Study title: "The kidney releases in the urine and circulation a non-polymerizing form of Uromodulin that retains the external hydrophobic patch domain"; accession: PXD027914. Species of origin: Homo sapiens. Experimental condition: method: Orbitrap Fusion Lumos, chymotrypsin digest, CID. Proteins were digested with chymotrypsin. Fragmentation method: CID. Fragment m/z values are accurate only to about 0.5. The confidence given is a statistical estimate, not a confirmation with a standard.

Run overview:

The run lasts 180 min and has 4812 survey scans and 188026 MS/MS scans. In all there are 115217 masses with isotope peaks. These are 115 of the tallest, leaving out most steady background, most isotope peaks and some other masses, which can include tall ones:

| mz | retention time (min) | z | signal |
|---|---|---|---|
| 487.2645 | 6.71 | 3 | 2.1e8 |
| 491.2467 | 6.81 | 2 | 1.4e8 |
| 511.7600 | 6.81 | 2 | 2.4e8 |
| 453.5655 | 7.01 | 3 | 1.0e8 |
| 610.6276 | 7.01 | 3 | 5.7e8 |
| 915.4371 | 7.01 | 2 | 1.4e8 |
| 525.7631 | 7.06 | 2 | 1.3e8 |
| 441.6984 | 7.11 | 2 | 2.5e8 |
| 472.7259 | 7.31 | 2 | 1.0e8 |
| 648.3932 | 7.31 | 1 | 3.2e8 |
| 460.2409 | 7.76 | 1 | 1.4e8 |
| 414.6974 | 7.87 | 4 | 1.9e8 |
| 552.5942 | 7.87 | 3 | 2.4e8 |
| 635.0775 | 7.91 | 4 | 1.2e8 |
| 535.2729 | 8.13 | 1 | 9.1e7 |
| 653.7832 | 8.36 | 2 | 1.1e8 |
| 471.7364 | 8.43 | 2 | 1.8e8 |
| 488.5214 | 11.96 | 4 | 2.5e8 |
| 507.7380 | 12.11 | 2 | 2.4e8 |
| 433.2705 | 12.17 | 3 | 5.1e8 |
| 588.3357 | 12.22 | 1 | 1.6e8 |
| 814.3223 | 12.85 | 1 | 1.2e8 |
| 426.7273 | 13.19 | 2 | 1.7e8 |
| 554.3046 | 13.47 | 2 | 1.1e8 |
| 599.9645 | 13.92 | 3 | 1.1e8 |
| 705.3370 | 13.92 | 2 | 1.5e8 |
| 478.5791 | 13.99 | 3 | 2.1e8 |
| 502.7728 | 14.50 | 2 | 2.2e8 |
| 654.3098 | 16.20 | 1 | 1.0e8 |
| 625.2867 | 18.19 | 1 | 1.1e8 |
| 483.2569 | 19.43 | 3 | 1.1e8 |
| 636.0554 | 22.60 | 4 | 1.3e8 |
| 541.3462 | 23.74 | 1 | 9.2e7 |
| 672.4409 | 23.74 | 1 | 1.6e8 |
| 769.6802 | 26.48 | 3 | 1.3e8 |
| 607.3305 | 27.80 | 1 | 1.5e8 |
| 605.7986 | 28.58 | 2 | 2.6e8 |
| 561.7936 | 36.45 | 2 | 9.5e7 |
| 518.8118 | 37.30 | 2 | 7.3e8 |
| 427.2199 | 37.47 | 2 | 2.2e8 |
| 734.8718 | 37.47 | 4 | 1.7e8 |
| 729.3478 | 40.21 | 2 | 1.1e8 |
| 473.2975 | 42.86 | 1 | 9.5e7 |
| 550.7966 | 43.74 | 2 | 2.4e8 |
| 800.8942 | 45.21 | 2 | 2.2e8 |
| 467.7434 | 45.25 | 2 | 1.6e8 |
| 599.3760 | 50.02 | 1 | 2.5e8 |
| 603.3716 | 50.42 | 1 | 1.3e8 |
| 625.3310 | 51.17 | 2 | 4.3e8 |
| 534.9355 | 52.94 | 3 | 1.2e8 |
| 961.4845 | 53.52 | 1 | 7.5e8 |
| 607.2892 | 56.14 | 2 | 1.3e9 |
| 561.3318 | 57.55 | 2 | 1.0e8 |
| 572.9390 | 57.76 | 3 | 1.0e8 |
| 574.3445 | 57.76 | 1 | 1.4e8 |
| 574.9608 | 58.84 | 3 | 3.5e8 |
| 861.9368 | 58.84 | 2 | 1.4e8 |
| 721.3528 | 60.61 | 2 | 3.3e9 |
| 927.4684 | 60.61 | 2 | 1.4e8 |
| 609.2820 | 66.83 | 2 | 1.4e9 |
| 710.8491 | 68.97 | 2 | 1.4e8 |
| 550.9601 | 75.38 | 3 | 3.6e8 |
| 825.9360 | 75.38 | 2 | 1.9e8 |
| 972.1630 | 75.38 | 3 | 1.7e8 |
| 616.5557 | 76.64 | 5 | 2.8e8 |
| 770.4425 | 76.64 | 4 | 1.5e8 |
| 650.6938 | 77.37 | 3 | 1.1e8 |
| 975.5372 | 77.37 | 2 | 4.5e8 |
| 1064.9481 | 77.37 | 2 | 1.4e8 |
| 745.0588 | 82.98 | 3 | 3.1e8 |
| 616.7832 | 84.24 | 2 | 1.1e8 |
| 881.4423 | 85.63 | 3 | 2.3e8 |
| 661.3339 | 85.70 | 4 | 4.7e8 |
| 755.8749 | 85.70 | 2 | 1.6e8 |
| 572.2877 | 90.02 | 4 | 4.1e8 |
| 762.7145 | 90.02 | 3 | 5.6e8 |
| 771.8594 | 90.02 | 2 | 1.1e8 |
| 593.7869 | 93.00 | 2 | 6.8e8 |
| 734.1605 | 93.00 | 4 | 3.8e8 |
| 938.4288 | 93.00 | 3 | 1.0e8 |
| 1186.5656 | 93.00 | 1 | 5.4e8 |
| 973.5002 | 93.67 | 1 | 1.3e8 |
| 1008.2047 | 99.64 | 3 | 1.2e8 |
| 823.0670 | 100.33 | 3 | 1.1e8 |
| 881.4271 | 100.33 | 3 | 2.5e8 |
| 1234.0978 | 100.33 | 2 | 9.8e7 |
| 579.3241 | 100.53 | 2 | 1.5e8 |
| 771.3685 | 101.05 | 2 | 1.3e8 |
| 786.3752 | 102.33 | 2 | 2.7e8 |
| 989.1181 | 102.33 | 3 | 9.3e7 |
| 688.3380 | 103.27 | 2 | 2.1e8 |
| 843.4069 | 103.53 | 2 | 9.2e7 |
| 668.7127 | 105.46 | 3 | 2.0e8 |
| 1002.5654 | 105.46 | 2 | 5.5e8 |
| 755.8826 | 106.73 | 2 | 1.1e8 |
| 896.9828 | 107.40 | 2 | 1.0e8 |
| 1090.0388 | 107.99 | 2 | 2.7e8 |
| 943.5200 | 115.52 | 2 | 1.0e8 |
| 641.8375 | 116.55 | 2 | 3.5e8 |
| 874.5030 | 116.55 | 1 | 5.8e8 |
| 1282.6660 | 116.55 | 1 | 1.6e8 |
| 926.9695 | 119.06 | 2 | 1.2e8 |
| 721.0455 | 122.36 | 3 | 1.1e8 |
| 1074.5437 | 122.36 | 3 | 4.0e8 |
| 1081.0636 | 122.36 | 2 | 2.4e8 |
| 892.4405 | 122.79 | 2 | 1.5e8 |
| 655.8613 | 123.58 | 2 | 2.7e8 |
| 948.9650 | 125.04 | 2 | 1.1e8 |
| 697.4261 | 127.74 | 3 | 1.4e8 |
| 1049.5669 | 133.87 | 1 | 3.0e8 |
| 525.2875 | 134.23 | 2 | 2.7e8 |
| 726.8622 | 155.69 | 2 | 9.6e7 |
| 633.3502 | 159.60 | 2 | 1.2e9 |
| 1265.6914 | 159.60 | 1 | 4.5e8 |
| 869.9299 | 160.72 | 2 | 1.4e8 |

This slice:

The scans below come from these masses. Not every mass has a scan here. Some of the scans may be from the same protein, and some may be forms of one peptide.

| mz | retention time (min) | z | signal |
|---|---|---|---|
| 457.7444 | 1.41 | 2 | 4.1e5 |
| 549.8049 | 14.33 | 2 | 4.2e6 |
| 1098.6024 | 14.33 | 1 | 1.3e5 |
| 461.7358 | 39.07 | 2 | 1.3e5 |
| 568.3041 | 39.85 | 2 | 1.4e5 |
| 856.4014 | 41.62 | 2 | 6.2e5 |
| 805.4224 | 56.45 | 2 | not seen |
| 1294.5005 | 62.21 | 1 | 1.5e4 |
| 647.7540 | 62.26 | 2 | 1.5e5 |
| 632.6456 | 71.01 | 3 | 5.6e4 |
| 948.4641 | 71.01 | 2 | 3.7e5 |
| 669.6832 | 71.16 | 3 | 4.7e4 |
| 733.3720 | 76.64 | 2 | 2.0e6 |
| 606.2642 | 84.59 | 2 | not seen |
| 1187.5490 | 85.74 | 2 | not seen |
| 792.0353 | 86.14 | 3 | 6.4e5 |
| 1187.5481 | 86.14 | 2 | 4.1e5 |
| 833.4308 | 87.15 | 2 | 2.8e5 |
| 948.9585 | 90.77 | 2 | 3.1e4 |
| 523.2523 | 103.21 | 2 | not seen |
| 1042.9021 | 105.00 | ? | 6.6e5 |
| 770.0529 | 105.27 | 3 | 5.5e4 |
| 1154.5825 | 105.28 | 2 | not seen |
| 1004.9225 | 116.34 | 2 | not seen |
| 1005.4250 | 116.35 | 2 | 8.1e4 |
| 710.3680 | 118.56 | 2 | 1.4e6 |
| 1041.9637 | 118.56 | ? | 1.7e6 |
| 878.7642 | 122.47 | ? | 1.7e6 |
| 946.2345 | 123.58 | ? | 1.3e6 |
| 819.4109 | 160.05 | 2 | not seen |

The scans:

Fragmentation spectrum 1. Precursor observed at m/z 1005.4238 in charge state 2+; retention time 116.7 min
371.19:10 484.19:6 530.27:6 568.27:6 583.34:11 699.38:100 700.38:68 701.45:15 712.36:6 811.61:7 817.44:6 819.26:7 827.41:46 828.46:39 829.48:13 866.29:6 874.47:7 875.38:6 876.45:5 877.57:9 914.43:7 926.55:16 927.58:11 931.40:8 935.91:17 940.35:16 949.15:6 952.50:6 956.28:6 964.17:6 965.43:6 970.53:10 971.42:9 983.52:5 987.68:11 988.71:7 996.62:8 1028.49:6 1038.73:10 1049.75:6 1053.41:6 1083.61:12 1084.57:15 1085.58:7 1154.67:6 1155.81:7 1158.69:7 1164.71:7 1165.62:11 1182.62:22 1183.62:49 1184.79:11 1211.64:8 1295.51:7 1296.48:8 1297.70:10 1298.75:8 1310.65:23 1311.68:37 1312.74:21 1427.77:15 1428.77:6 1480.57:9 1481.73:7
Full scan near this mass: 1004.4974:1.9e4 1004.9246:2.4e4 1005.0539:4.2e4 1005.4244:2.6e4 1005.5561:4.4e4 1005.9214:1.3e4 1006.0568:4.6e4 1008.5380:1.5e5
Fragment assignments: nothing assigned
Peptide: none found

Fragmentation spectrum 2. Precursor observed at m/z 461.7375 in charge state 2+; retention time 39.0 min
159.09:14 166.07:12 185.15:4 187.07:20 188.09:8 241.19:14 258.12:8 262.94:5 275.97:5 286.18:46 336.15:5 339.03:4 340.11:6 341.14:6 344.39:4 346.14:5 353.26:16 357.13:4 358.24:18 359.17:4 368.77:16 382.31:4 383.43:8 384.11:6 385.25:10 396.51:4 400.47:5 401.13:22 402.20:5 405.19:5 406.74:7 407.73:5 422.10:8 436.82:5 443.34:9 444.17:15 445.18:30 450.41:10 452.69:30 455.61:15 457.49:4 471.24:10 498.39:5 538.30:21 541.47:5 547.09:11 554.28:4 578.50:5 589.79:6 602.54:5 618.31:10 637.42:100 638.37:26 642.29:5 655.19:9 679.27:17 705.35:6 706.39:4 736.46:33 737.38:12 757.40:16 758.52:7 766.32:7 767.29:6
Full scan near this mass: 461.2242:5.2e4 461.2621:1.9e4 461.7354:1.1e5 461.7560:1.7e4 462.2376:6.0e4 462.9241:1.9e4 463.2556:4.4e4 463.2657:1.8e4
Fragment assignments:
m/z 166.07: y1
m/z 382.31: y3
m/z 538.30: y4
m/z 637.42: y5
m/z 736.46: y6
m/z 368.77: y6^2
m/z 187.07: b2
m/z 286.18: b3
m/z 385.25: b4
m/z 541.47: b5
m/z 642.29: b6
m/z 757.40: b7
m/z 159.09: a2
m/z 258.12: a3
m/z 452.69: precursor-H2O^2
m/z 638.37: y5 M+1
m/z 737.38: y6 M+1
m/z 758.52: b7 M+1
Peptide: DAVVRTDF
ID confidence: 0.99

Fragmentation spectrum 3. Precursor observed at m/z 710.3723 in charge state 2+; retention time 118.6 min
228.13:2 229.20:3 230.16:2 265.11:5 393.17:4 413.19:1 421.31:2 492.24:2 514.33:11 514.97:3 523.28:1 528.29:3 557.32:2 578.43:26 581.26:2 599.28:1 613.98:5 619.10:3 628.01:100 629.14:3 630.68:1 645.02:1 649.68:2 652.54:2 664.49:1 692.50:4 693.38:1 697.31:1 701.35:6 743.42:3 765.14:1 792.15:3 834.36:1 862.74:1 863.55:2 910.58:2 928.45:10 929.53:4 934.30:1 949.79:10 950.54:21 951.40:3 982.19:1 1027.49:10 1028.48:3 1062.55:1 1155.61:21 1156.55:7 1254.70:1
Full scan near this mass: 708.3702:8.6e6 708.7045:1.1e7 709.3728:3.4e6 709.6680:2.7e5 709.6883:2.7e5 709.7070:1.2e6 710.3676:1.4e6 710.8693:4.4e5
Fragment assignments:
m/z 265.11: y2
m/z 393.17: y3
m/z 492.24: y4
m/z 557.32: b5
m/z 743.42: b7
m/z 928.45: b9
m/z 1027.49: b10
m/z 1155.61: b11
m/z 701.35: precursor-H2O^2
m/z 929.53: b9 M+1
m/z 1028.48: b10 M+1
m/z 1156.55: b11 M+1
Peptide: LPFQAADGQVQVF
ID confidence: 0.90

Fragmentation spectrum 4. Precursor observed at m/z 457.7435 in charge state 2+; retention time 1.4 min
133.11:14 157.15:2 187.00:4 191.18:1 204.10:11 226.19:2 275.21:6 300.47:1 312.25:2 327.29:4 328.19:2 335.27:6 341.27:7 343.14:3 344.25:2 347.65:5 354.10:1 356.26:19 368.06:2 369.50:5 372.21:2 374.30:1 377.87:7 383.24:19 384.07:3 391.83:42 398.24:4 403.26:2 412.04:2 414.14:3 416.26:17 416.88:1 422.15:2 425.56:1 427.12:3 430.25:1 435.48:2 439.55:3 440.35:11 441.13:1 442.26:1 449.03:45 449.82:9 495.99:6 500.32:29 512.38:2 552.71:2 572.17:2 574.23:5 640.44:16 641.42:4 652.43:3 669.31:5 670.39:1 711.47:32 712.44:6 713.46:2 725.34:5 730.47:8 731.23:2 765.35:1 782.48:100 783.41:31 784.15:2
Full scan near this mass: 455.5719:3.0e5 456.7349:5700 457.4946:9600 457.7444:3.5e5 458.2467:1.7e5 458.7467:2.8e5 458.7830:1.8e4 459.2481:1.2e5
Fragment assignments:
m/z 133.11: y1
m/z 204.10: y2
m/z 275.21: y3
m/z 574.23: y7
m/z 730.47: y8
m/z 341.27: b3
m/z 398.24: b4
m/z 640.44: b7
m/z 711.47: b8
m/z 356.26: b8^2
m/z 782.48: b9
m/z 391.83: b9^2
m/z 500.32: y6-NH3
m/z 449.03: precursor-H2O^2
m/z 641.42: b7 M+1
m/z 783.41: b9 M+1
Peptide: ALRGGGQAAN
ID confidence: 0.99

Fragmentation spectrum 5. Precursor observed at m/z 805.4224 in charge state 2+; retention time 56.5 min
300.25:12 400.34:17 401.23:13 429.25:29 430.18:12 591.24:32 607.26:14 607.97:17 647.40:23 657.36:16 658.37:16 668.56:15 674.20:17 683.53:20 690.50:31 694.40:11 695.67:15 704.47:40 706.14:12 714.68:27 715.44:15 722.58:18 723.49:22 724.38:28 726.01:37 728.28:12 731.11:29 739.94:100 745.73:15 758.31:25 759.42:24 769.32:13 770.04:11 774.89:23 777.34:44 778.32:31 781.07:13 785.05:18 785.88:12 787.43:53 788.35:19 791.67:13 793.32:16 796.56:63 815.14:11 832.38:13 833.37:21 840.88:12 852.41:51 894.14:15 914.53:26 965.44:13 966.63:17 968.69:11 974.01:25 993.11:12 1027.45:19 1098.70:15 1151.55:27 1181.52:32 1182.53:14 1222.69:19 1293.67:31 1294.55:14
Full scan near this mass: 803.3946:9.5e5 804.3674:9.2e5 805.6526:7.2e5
Fragment assignments:
m/z 758.31: y9
m/z 914.53: y10
m/z 1027.45: y11
m/z 1098.70: y12
m/z 852.41: b8
m/z 1151.55: b12
m/z 1222.69: b13
m/z 1293.67: b14
m/z 704.47: b15^2
m/z 739.94: b16^2
m/z 796.56: precursor-H2O^2
m/z 1294.55: b14 M+1
Peptide: PADDLALRGGGQAANAL
ID confidence: 0.99

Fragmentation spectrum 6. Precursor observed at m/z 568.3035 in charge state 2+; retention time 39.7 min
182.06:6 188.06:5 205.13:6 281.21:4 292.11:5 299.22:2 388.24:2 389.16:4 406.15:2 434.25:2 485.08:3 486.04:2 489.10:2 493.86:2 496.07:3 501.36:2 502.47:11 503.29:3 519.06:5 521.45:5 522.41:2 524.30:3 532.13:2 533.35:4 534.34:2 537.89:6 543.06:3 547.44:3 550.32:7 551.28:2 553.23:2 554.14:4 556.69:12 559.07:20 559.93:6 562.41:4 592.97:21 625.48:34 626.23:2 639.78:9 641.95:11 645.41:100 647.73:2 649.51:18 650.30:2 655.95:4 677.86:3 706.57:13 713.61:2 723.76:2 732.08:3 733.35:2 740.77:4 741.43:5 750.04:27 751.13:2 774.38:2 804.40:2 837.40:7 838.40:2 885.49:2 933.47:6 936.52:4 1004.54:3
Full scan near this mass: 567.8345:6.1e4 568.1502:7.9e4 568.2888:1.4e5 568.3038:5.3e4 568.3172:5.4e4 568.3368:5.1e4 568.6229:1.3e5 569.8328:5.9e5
Fragment assignments:
m/z 837.40: y8
m/z 936.52: y9
m/z 299.22: b3
m/z 733.35: b7
m/z 804.40: b8
m/z 933.47: b9
m/z 1004.54: b10
m/z 182.06: b2-H2O
m/z 281.21: b3-H2O
m/z 553.23: b6-NH3
m/z 559.07: precursor-H2O^2
m/z 838.40: y8 M+1
Peptide: AKVPSSYAEAL
ID confidence: 0.90

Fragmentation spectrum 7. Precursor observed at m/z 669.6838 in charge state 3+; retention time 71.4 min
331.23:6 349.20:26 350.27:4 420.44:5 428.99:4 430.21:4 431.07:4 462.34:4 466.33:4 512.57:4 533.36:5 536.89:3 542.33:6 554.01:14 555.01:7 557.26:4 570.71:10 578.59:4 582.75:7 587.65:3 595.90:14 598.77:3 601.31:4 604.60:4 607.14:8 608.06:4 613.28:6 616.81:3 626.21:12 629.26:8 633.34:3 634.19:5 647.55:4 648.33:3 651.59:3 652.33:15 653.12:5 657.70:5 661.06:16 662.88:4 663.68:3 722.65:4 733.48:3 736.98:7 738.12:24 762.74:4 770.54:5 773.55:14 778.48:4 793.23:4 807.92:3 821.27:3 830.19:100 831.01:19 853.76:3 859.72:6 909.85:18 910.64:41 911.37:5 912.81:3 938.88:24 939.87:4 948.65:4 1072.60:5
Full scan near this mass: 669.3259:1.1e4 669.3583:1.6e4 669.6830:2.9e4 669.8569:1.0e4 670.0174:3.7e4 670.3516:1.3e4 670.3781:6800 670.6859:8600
Fragment assignments:
m/z 349.20: y3
m/z 462.34: y4
m/z 533.36: y5
m/z 542.33: b5
m/z 613.28: b6
m/z 738.12: b14^2
m/z 773.55: b15^2
m/z 830.19: b16^2
m/z 554.01: b16^3
m/z 909.85: b17^2
m/z 938.88: b18^2
m/z 629.26: b12-H2O^2 or b12-NH3^2
m/z 350.27: y3 M+1
Peptide: NARVTAKVPSSYAEALC(cam)GL
ID confidence: 0.99

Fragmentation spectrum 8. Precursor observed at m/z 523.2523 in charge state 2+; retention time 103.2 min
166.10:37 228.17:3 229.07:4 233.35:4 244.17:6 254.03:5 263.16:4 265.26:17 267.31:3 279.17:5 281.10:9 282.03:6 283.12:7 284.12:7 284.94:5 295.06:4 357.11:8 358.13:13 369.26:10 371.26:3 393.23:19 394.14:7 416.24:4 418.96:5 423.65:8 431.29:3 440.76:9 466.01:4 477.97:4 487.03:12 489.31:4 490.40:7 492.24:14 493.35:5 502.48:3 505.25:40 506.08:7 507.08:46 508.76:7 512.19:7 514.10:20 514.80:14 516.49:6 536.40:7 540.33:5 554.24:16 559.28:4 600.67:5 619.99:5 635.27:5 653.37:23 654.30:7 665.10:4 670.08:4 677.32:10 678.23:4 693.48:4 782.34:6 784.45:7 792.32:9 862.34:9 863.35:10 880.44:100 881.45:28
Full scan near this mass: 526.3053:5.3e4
Compared with scan 3, this peptide measures about 374.24 Da lighter. The peaks in common include scan 3's y2, y3 and y4. Shifted by that mass: that scan's b7 to 369.26 (b4 here), b9 to 554.24 (b6 here), b10 to 653.37 (b7 here).
Fragment assignments:
m/z 166.10: y1
m/z 265.26: y2
m/z 393.23: y3
m/z 492.24: y4
m/z 677.32: y6
m/z 792.32: y7
m/z 863.35: y8
m/z 254.03: b3
m/z 369.26: b4
m/z 554.24: b6
m/z 653.37: b7
m/z 880.44: b9
m/z 635.27: b7-H2O
m/z 862.34: b9-H2O
m/z 514.10: precursor-H2O^2
m/z 394.14: y3 M+1
m/z 493.35: y4 M+1
m/z 654.30: b7 M+1
m/z 678.23: y6 M+1
m/z 881.45: b9 M+1
Peptide: (pyro)-QAADGQVQVF
ID confidence: 0.99

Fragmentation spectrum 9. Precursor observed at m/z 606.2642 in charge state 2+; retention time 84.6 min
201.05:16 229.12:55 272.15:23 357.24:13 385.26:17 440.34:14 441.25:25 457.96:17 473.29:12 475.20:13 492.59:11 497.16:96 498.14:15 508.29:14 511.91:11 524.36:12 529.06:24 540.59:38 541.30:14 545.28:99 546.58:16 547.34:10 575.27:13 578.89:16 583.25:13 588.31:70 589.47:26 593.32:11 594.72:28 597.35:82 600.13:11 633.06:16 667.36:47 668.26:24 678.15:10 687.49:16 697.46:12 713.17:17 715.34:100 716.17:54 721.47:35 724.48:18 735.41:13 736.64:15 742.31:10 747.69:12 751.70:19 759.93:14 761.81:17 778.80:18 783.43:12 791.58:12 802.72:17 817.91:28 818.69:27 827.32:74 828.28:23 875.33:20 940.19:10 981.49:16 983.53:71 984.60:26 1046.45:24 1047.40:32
Fragment assignments:
m/z 497.16: y4
m/z 667.36: y6
m/z 827.32: y7
m/z 201.05: b2
m/z 272.15: b3
m/z 385.26: b4
m/z 545.28: b5
m/z 715.34: b7
m/z 875.33: b8
m/z 1046.45: b10
m/z 357.24: a4
m/z 597.35: precursor-H2O^2
m/z 498.14: y4 M+1
m/z 668.26: y6 M+1
m/z 716.17: b7 M+1
m/z 828.28: y7 M+1
Peptide: AEALC(cam)GLC(cam)GNF
ID confidence: 0.99

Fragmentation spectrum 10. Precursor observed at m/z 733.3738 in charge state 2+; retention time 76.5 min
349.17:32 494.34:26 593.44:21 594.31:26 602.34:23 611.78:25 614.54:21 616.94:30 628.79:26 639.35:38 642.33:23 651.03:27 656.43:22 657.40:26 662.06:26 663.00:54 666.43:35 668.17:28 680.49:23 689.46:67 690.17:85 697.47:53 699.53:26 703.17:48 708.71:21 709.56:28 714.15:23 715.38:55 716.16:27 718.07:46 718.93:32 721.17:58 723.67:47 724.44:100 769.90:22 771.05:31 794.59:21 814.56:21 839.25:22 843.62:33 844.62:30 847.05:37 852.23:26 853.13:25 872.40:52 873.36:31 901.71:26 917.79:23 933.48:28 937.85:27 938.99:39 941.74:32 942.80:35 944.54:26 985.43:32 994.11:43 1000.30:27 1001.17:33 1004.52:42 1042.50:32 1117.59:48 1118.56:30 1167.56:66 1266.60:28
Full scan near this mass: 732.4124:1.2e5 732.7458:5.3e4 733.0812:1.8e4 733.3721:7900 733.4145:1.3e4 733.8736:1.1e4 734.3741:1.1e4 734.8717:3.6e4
Relative to scan 6, the neutral mass is about 330.14 Da heavier. The peaks in common include that scan's b9 and b10. Shifted by that mass: scan 6's y8 to 1167.56 (y11 here), y9 to 1266.60 (y12 here).
Fragment assignments:
m/z 349.17: y3
m/z 1167.56: y11
m/z 1266.60: y12
m/z 933.48: b9
m/z 1004.52: b10
m/z 1117.59: b11
m/z 724.44: precursor-H2O^2
m/z 1118.56: b11 M+1
Peptide: AKVPSSYAEALC(cam)GL
ID confidence: 0.99

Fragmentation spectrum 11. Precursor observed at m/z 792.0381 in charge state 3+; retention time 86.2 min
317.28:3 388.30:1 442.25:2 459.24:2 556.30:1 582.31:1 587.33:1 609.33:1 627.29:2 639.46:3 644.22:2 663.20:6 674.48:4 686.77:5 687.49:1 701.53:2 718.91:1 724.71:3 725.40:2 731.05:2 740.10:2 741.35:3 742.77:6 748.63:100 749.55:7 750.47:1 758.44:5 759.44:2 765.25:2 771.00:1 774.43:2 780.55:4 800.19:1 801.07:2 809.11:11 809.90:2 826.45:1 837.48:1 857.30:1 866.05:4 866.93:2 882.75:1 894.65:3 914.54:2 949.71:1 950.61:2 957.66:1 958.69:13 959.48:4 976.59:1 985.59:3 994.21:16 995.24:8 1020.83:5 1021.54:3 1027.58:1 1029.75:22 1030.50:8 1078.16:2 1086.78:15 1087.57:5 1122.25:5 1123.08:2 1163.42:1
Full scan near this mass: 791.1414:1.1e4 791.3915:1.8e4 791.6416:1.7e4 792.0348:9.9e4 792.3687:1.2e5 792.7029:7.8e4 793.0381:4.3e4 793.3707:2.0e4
Against scan 5, this peptide measures about 764.26 Da heavier. Shared peaks include scan 5's y9. Shifted by that mass, divided by the ion's charge: that scan's b15^2 to 1086.78 (b22^2 here), b16^2 to 1122.25 (b23^2 here).
Fragment assignments:
m/z 317.28: y3
m/z 758.44: y9
m/z 765.25: b7
m/z 674.48: b13^2
m/z 731.05: b14^2
m/z 809.11: b15^2
m/z 866.05: b17^2
m/z 894.65: b18^2
m/z 958.69: b19^2
m/z 994.21: b20^2
m/z 1029.75: b21^2
m/z 1086.78: b22^2
m/z 1122.25: b23^2
m/z 741.35: y9-NH3
m/z 1030.50: b10-H2O
m/z 759.44: y9 M+1
Peptide: C(cam)GNFNGDPADDLALRGGGQAANAL
ID confidence: 0.90

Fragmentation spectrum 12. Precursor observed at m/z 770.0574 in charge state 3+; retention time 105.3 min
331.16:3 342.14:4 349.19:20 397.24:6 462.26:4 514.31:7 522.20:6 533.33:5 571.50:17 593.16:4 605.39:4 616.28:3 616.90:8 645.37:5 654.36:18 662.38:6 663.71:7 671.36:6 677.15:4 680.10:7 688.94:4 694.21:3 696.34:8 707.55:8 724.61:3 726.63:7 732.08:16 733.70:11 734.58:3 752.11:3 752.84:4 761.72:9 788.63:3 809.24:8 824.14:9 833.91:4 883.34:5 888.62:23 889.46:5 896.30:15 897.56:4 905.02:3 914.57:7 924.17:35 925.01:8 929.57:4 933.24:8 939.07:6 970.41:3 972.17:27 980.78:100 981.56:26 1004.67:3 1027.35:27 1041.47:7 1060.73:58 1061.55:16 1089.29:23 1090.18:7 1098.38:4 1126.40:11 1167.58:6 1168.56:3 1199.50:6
Relative to scan 7, this peptide measures about 301.12 Da heavier. Shared peaks include that scan's y3, y4 and y5. Moved by the same mass, divided by the ion's charge: scan 7's b6 to 914.57 (b8 here), b14^2 to 888.62 (b16^2 here), b15^2 to 924.17 (b17^2 here), b16^2 to 980.78 (b18^2 here), b17^2 to 1060.73 (b19^2 here).
Fragment assignments:
m/z 349.19: y3
m/z 462.26: y4
m/z 533.33: y5
m/z 662.38: y6
m/z 896.30: y8
m/z 1167.58: y11
m/z 733.70: y14^2
m/z 732.08: y20^3
m/z 914.57: b8
m/z 571.50: b10^2
m/z 788.63: b14^2
m/z 824.14: b15^2
m/z 888.62: b16^2
m/z 924.17: b17^2
m/z 980.78: b18^2
m/z 1060.73: b19^2
m/z 1089.29: b20^2
m/z 331.16: y3-H2O
m/z 654.36: b12-H2O^2 or b18^3
m/z 1168.56: y11 M+1
Peptide: DWNARVTAKVPSSYAEALC(cam)GL
ID confidence: 0.90

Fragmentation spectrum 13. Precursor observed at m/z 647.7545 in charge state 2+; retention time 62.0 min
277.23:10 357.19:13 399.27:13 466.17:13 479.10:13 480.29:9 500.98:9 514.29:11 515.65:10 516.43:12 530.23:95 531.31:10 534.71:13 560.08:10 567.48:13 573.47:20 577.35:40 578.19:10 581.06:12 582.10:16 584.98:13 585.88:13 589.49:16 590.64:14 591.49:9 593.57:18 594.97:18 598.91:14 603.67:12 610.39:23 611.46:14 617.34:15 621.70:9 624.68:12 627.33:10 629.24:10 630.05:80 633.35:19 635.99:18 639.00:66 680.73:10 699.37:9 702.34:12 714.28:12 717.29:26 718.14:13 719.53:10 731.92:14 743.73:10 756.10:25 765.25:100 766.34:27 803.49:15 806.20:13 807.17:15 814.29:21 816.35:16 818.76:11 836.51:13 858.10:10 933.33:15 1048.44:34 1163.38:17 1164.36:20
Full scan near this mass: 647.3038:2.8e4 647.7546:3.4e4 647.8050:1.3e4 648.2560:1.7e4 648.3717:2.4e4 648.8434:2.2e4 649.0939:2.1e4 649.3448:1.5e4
Fragment assignments:
m/z 530.23: y5
m/z 702.34: y7
m/z 816.35: y8
m/z 479.10: b4
m/z 765.25: b7
m/z 933.33: b9
m/z 1048.44: b10
m/z 1163.38: b11
m/z 639.00: precursor-H2O^2
m/z 531.31: y5 M+1
m/z 766.34: b7 M+1
Peptide: C(cam)GNFNGDPADDL
ID confidence: 0.99

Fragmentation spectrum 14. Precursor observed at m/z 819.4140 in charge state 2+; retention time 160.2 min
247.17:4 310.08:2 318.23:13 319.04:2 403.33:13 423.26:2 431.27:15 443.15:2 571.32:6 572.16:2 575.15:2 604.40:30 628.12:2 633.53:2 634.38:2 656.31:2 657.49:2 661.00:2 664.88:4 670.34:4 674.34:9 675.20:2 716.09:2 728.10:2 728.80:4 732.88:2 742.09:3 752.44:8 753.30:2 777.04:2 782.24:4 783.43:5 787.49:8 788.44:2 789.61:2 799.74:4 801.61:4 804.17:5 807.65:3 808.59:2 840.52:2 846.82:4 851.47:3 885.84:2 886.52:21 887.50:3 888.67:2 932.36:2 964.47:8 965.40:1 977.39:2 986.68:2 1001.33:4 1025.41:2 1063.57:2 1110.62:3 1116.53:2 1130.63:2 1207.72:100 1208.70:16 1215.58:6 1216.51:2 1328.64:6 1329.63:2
Fragment assignments:
m/z 310.08: y2
m/z 423.26: y3
m/z 752.44: y6
m/z 851.47: y7
m/z 964.47: y8
m/z 575.15: b5
m/z 674.34: b6
m/z 787.49: b7
m/z 886.52: b8
m/z 1116.53: b10
m/z 1215.58: b11
m/z 656.31: b6-H2O
m/z 675.20: b6 M+1
m/z 753.30: y6 M+1
m/z 788.44: b7 M+1
m/z 887.50: b8 M+1
m/z 965.40: y8 M+1
m/z 1216.51: b11 M+1
Peptide: EYPGQVLVDDVLQY
ID confidence: 0.90

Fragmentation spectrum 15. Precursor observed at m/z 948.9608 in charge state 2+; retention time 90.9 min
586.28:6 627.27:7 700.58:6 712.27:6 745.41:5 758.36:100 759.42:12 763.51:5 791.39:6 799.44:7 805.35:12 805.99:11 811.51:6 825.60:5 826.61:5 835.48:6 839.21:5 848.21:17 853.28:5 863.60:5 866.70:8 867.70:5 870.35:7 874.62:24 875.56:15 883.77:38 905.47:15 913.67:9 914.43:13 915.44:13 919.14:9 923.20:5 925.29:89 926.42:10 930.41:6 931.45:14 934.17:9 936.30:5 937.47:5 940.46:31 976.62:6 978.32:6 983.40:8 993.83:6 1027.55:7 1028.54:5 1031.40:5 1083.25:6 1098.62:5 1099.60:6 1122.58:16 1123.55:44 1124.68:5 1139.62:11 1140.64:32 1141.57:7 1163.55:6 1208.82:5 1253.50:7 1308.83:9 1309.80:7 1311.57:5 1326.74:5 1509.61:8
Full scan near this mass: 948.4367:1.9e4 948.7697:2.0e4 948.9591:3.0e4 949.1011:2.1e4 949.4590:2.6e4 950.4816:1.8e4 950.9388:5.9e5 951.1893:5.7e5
Relative to scan 5, this peptide measures about 287.08 Da heavier. The peaks in common include that scan's y9, y10, y11 and y12. Shifted by that mass, divided by the ion's charge: scan 5's b8 to 1139.62 (b11 here), b13 to 1509.61 (b16 here), b15^2 to 848.21 (b18^2 here), b16^2 to 883.77 (b19^2 here).
Fragment assignments:
m/z 758.36: y9
m/z 914.43: y10
m/z 1027.55: y11
m/z 1098.62: y12
m/z 1326.74: y14
m/z 805.35: y17^2
m/z 799.44: b8
m/z 870.35: b9
m/z 983.40: b10
m/z 1139.62: b11
m/z 1253.50: b13
m/z 1509.61: b16
m/z 848.21: b18^2
m/z 883.77: b19^2
m/z 853.28: b9-NH3
m/z 1122.58: b11-NH3
m/z 759.42: y9 M+1
m/z 1028.54: y11 M+1
Peptide: N(deam)GDPADDLALRGGGQAANAL
ID confidence: 0.85

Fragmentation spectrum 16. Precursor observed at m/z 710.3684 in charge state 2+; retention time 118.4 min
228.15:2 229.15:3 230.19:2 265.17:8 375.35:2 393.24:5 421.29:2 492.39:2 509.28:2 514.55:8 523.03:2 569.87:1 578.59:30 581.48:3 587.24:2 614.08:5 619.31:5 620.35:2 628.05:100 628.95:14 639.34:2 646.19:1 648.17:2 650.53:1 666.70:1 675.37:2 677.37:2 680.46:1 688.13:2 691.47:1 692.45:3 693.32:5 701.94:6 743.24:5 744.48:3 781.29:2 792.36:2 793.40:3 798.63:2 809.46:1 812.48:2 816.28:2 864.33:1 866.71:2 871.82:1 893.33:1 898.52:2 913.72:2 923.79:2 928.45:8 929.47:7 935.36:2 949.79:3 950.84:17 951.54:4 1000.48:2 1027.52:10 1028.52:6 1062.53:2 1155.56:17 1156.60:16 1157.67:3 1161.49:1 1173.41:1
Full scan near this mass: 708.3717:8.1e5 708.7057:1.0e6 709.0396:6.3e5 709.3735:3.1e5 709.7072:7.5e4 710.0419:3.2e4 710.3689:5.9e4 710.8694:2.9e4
Same precursor as scan 3 and at about the same time. The peaks in common include scan 3's b7, b9, b10, b11, y2, y3 and y4.
Fragment assignments:
m/z 265.17: y2
m/z 393.24: y3
m/z 492.39: y4
m/z 620.35: y5
m/z 792.36: y7
m/z 743.24: b7
m/z 928.45: b9
m/z 1027.52: b10
m/z 1155.56: b11
m/z 1028.52: b10 M+1
Peptide: LPFQAADGQVQVF
ID confidence: 0.99

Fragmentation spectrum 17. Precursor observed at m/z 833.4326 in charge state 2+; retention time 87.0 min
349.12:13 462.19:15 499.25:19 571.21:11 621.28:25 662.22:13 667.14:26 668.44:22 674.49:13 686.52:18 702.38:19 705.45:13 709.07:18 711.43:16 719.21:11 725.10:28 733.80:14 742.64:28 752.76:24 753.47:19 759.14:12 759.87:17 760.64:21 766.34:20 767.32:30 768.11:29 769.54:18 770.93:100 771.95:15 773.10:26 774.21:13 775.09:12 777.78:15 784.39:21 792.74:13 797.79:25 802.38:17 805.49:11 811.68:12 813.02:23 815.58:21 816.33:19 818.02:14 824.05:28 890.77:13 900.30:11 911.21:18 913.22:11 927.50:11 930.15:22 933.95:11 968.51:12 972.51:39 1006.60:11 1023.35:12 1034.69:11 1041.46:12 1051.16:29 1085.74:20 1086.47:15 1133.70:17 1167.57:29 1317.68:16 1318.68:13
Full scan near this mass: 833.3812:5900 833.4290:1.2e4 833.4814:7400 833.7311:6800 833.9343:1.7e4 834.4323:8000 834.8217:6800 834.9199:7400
Compared with scan 10, this peptide measures about 200.12 Da heavier. The peaks in common include that scan's y3 and y11. Shifted by that mass: that scan's b9 to 1133.70 (b11 here), b11 to 1317.68 (b13 here).
Fragment assignments:
m/z 349.12: y3
m/z 462.19: y4
m/z 662.22: y6
m/z 1167.57: y11
m/z 499.25: b5
m/z 1133.70: b11
m/z 1317.68: b13
m/z 753.47: b8-NH3
m/z 1318.68: b13 M+1
Peptide: VTAKVPSSYAEALC(cam)GL
ID confidence: 0.99

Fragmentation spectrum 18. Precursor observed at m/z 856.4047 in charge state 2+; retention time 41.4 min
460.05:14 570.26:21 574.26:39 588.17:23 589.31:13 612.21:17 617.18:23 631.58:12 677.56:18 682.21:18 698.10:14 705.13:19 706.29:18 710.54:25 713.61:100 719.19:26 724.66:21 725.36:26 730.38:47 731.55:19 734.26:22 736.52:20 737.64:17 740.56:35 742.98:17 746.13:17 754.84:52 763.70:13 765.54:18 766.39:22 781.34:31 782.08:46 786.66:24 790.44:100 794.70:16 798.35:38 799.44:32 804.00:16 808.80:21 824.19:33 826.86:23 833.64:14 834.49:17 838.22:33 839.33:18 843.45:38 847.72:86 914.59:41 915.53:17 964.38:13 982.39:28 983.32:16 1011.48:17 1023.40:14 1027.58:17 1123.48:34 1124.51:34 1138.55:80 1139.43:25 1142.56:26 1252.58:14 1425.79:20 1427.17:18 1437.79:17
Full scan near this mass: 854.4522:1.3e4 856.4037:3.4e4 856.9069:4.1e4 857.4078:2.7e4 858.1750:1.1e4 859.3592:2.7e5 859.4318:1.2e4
Relative to scan 4, the neutral mass is about 797.32 Da heavier. The peaks in common include scan 4's y7 and y8. Shifted by that mass, divided by the ion's charge: scan 4's b3 to 1138.55 (b11 here), b7 to 1437.79 (b15 here), b8^2 to 754.84 (b16^2 here).
Fragment assignments:
m/z 574.26: y7
m/z 730.38: y8
m/z 843.45: y9
m/z 914.59: y10
m/z 1027.58: y11
m/z 1142.56: y12
m/z 1425.79: y15
m/z 713.61: y15^2
m/z 570.26: b6
m/z 798.35: b8
m/z 982.39: b10
m/z 1138.55: b11
m/z 1252.58: b13
m/z 1437.79: b15
m/z 754.84: b16^2
m/z 781.34: b8-NH3
m/z 964.38: b10-H2O
m/z 790.44: b17^2 or y17-H2O^2
m/z 847.72: precursor-H2O^2
m/z 731.55: y8 M+1
m/z 915.53: y10 M+1
m/z 983.32: b10 M+1
m/z 1139.43: b11 M+1
Peptide: NGDPADDLALRGGGQAAN
ID confidence: 0.99

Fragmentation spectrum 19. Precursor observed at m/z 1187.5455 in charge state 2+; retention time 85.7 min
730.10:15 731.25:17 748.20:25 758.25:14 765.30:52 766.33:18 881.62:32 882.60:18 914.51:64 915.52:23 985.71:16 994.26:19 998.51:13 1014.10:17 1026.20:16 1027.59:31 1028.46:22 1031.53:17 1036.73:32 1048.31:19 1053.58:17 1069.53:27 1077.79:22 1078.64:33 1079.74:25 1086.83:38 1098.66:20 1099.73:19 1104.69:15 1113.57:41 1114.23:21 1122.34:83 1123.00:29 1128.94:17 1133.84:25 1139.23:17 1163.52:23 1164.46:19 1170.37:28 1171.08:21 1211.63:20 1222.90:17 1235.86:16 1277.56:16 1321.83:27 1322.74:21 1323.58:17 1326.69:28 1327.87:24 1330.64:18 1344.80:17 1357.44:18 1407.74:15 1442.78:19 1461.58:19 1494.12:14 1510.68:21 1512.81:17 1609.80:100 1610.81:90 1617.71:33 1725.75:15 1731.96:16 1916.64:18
Same neutral mass as scan 11, at another charge and at about the same time. Recurring here: that scan's b7, b22^2 and b23^2.
Fragment assignments:
m/z 914.51: y10
m/z 1027.59: y11
m/z 1098.66: y12
m/z 1211.63: y13
m/z 1326.69: y14
m/z 1512.81: y16
m/z 1609.80: y17
m/z 765.30: b7
m/z 1048.31: b10
m/z 1163.52: b11
m/z 1086.83: b22^2
m/z 1122.34: b23^2
m/z 748.20: b7-NH3
m/z 766.33: b7 M+1
m/z 915.52: y10 M+1
m/z 1028.46: y11 M+1
m/z 1164.46: b11 M+1
m/z 1327.87: y14 M+1
m/z 1610.81: y17 M+1
Peptide: C(cam)GNFNGDPADDLALRGGGQAANAL
ID confidence: 0.99

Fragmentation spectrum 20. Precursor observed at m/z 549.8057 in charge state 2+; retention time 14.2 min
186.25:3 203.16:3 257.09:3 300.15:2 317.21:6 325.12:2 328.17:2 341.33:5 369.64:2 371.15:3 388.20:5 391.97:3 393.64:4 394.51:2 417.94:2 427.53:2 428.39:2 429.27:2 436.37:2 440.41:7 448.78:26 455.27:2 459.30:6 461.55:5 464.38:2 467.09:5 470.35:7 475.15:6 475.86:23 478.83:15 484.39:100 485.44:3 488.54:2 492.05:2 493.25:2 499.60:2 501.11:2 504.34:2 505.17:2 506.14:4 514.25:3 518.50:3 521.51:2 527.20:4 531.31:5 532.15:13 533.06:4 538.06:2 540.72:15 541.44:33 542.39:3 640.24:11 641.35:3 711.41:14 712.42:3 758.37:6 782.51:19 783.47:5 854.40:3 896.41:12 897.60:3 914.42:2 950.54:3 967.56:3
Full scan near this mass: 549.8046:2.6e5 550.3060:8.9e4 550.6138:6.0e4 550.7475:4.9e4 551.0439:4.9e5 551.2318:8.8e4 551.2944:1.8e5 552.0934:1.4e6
Compared with scan 4, this peptide measures about 184.12 Da heavier. Shared peaks include that scan's b3, b7, b8 and b9. Shifted by that mass, divided by the ion's charge: scan 4's b8^2 to 448.78 (b10^2 here), b9^2 to 484.39 (b11^2 here), y1 to 317.21 (y3 here), y2 to 388.20 (y4 here), y3 to 459.30 (y5 here).
Fragment assignments:
m/z 203.16: y2
m/z 317.21: y3
m/z 388.20: y4
m/z 459.30: y5
m/z 758.37: y9
m/z 914.42: y10
m/z 341.33: b3
m/z 455.27: b5
m/z 640.24: b7
m/z 711.41: b8
m/z 782.51: b9
m/z 896.41: b10
m/z 448.78: b10^2
m/z 967.56: b11
m/z 484.39: b11^2
m/z 300.15: y3-NH3
m/z 950.54: b11-NH3
m/z 540.72: precursor-H2O^2
m/z 641.35: b7 M+1
m/z 712.42: b8 M+1
m/z 783.47: b9 M+1
m/z 897.60: b10 M+1
Peptide: ALRGGGQAANAL
ID confidence: 0.99

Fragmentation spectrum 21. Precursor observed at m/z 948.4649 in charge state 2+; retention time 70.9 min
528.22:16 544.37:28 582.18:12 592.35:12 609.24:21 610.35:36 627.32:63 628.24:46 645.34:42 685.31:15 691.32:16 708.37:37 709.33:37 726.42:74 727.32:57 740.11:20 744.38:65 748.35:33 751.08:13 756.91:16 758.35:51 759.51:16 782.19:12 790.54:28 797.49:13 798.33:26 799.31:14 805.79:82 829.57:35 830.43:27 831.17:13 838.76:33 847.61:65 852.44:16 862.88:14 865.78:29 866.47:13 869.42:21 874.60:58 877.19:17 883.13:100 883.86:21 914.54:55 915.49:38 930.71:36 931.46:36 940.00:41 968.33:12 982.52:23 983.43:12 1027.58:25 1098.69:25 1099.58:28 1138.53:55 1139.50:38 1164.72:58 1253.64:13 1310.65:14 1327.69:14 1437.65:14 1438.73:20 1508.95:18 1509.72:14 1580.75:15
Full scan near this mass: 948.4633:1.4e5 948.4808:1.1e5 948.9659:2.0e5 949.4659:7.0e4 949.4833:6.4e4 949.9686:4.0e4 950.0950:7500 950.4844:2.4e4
Against scan 15, this peptide measures about 0.99 Da lighter. The peaks in common include scan 15's y9, y10, y11, y12 and y17^2.
Fragment assignments:
m/z 758.35: y9
m/z 914.54: y10
m/z 1027.58: y11
m/z 1098.69: y12
m/z 756.91: y16^2
m/z 805.79: y17^2
m/z 862.88: y18^2
m/z 685.31: b7
m/z 798.33: b8
m/z 869.42: b9
m/z 982.52: b10
m/z 1138.53: b11
m/z 1437.65: b15
m/z 790.54: b17^2
m/z 847.61: b18^2
m/z 883.13: b19^2
m/z 852.44: b9-NH3
m/z 759.51: y9 M+1
m/z 799.31: b8 M+1
m/z 915.49: y10 M+1
m/z 983.43: b10 M+1
m/z 1139.50: b11 M+1
Peptide: NGDPADDLALRGGGQAANAL
ID confidence: 0.99

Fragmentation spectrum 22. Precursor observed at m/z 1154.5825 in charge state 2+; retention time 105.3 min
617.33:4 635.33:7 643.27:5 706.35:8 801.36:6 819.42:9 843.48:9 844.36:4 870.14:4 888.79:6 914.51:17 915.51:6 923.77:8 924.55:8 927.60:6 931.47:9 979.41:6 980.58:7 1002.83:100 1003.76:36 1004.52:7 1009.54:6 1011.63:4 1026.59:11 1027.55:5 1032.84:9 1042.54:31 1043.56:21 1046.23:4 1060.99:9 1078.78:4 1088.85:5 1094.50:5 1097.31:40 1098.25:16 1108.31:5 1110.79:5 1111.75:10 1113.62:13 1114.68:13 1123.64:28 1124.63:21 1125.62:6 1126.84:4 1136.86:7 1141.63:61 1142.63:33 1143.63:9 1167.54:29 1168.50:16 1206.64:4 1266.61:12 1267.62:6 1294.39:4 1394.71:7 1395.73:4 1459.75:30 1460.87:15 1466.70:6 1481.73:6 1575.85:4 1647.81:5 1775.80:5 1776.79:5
Same neutral mass as scan 12, at another charge and at about the same time. Shared peaks include that scan's b8, b19^2 and y11.
Fragment assignments:
m/z 1167.54: y11
m/z 1266.61: y12
m/z 1097.31: y20^2
m/z 643.27: b5
m/z 843.48: b7
m/z 914.51: b8
m/z 1042.54: b9
m/z 1141.63: b10
m/z 1575.85: b14
m/z 1775.80: b16
m/z 1060.99: b19^2
m/z 1647.81: y16-H2O
m/z 1123.64: b10-H2O
m/z 1113.62: a10
m/z 844.36: b7 M+1
m/z 915.51: b8 M+1
m/z 1043.56: b9 M+1
m/z 1142.63: b10 M+1
m/z 1168.50: y11 M+1
m/z 1267.62: y12 M+1
m/z 1776.79: b16 M+1
Peptide: DWNARVTAKVPSSYAEALC(cam)GL
ID confidence: 0.90

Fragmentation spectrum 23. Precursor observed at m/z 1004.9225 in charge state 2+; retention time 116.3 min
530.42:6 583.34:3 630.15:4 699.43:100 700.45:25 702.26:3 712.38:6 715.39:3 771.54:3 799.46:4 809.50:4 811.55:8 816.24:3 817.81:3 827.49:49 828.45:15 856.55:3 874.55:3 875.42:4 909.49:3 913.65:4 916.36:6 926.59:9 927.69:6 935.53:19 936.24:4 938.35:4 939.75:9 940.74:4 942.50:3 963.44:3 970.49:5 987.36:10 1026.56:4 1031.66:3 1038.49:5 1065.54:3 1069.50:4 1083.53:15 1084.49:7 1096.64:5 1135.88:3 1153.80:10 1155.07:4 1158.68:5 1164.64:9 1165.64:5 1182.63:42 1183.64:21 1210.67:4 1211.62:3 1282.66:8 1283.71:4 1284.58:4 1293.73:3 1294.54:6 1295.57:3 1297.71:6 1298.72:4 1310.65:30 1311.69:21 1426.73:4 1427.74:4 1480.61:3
Compared with scan 9, the neutral mass is about 797.32 Da heavier. The peaks in common include that scan's b7 and b8. Shifted by that mass: that scan's y4 to 1294.54 (y12 here).
Fragment assignments:
m/z 702.26: y7
m/z 816.24: y8
m/z 963.44: y9
m/z 1294.54: y12
m/z 715.39: b7
m/z 875.42: b8
m/z 1295.57: y12 M+1
Peptide: AEALC(cam)GLC(cam)GNFNGDPADDL
ID confidence: 0.90

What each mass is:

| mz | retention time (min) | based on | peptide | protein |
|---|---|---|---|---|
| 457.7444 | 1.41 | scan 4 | ALRGGGQAAN | FCGBP |
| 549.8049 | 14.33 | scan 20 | ALRGGGQAANAL | FCGBP |
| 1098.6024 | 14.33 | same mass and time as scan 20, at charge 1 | ALRGGGQAANAL | FCGBP |
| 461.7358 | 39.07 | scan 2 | DAVVRTDF | FCGBP |
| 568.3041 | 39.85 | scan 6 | AKVPSSYAEAL | FCGBP |
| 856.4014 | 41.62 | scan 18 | NGDPADDLALRGGGQAAN | FCGBP |
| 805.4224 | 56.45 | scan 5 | PADDLALRGGGQAANAL | FCGBP |
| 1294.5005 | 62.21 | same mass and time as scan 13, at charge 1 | C(cam)GNFNGDPADDL | FCGBP |
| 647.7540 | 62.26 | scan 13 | C(cam)GNFNGDPADDL | FCGBP |
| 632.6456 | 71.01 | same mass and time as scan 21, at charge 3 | NGDPADDLALRGGGQAANAL | FCGBP |
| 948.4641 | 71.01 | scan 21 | NGDPADDLALRGGGQAANAL | FCGBP |
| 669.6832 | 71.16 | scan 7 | NARVTAKVPSSYAEALC(cam)GL | FCGBP |
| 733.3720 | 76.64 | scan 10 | AKVPSSYAEALC(cam)GL | FCGBP |
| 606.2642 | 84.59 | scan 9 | AEALC(cam)GLC(cam)GNF | FCGBP |
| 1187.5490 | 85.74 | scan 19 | C(cam)GNFNGDPADDLALRGGGQAANAL | FCGBP |
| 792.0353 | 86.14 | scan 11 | C(cam)GNFNGDPADDLALRGGGQAANAL | FCGBP |
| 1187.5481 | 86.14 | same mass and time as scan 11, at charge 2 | C(cam)GNFNGDPADDLALRGGGQAANAL | FCGBP |
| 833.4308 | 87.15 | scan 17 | VTAKVPSSYAEALC(cam)GL | FCGBP |
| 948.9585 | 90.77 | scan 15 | N(deam)GDPADDLALRGGGQAANAL | FCGBP |
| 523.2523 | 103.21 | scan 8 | (pyro)-QAADGQVQVF | FCGBP |
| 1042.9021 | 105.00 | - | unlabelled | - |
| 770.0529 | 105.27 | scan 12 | DWNARVTAKVPSSYAEALC(cam)GL | FCGBP |
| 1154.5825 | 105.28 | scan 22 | DWNARVTAKVPSSYAEALC(cam)GL | FCGBP |
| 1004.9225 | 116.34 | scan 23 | AEALC(cam)GLC(cam)GNFNGDPADDL | FCGBP |
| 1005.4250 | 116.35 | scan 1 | unlabelled | - |
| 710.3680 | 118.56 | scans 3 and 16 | LPFQAADGQVQVF | FCGBP |
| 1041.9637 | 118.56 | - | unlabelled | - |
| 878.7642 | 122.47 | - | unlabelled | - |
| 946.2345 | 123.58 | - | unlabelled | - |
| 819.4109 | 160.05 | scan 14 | EYPGQVLVDDVLQY | FCGBP |

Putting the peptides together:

- Scans 2, 3, 4, 5, 6, 7, 8, 9, 10, 11, 12, 13, 14, 15, 16, 17, 18, 19, 20, 21, 22 and 23: 18 peptides of IgGFc-binding protein (FCGBP, Q9Y6R7). These scans cover residues 937-963, 968-975 and 982-1026 of its 5405 residues.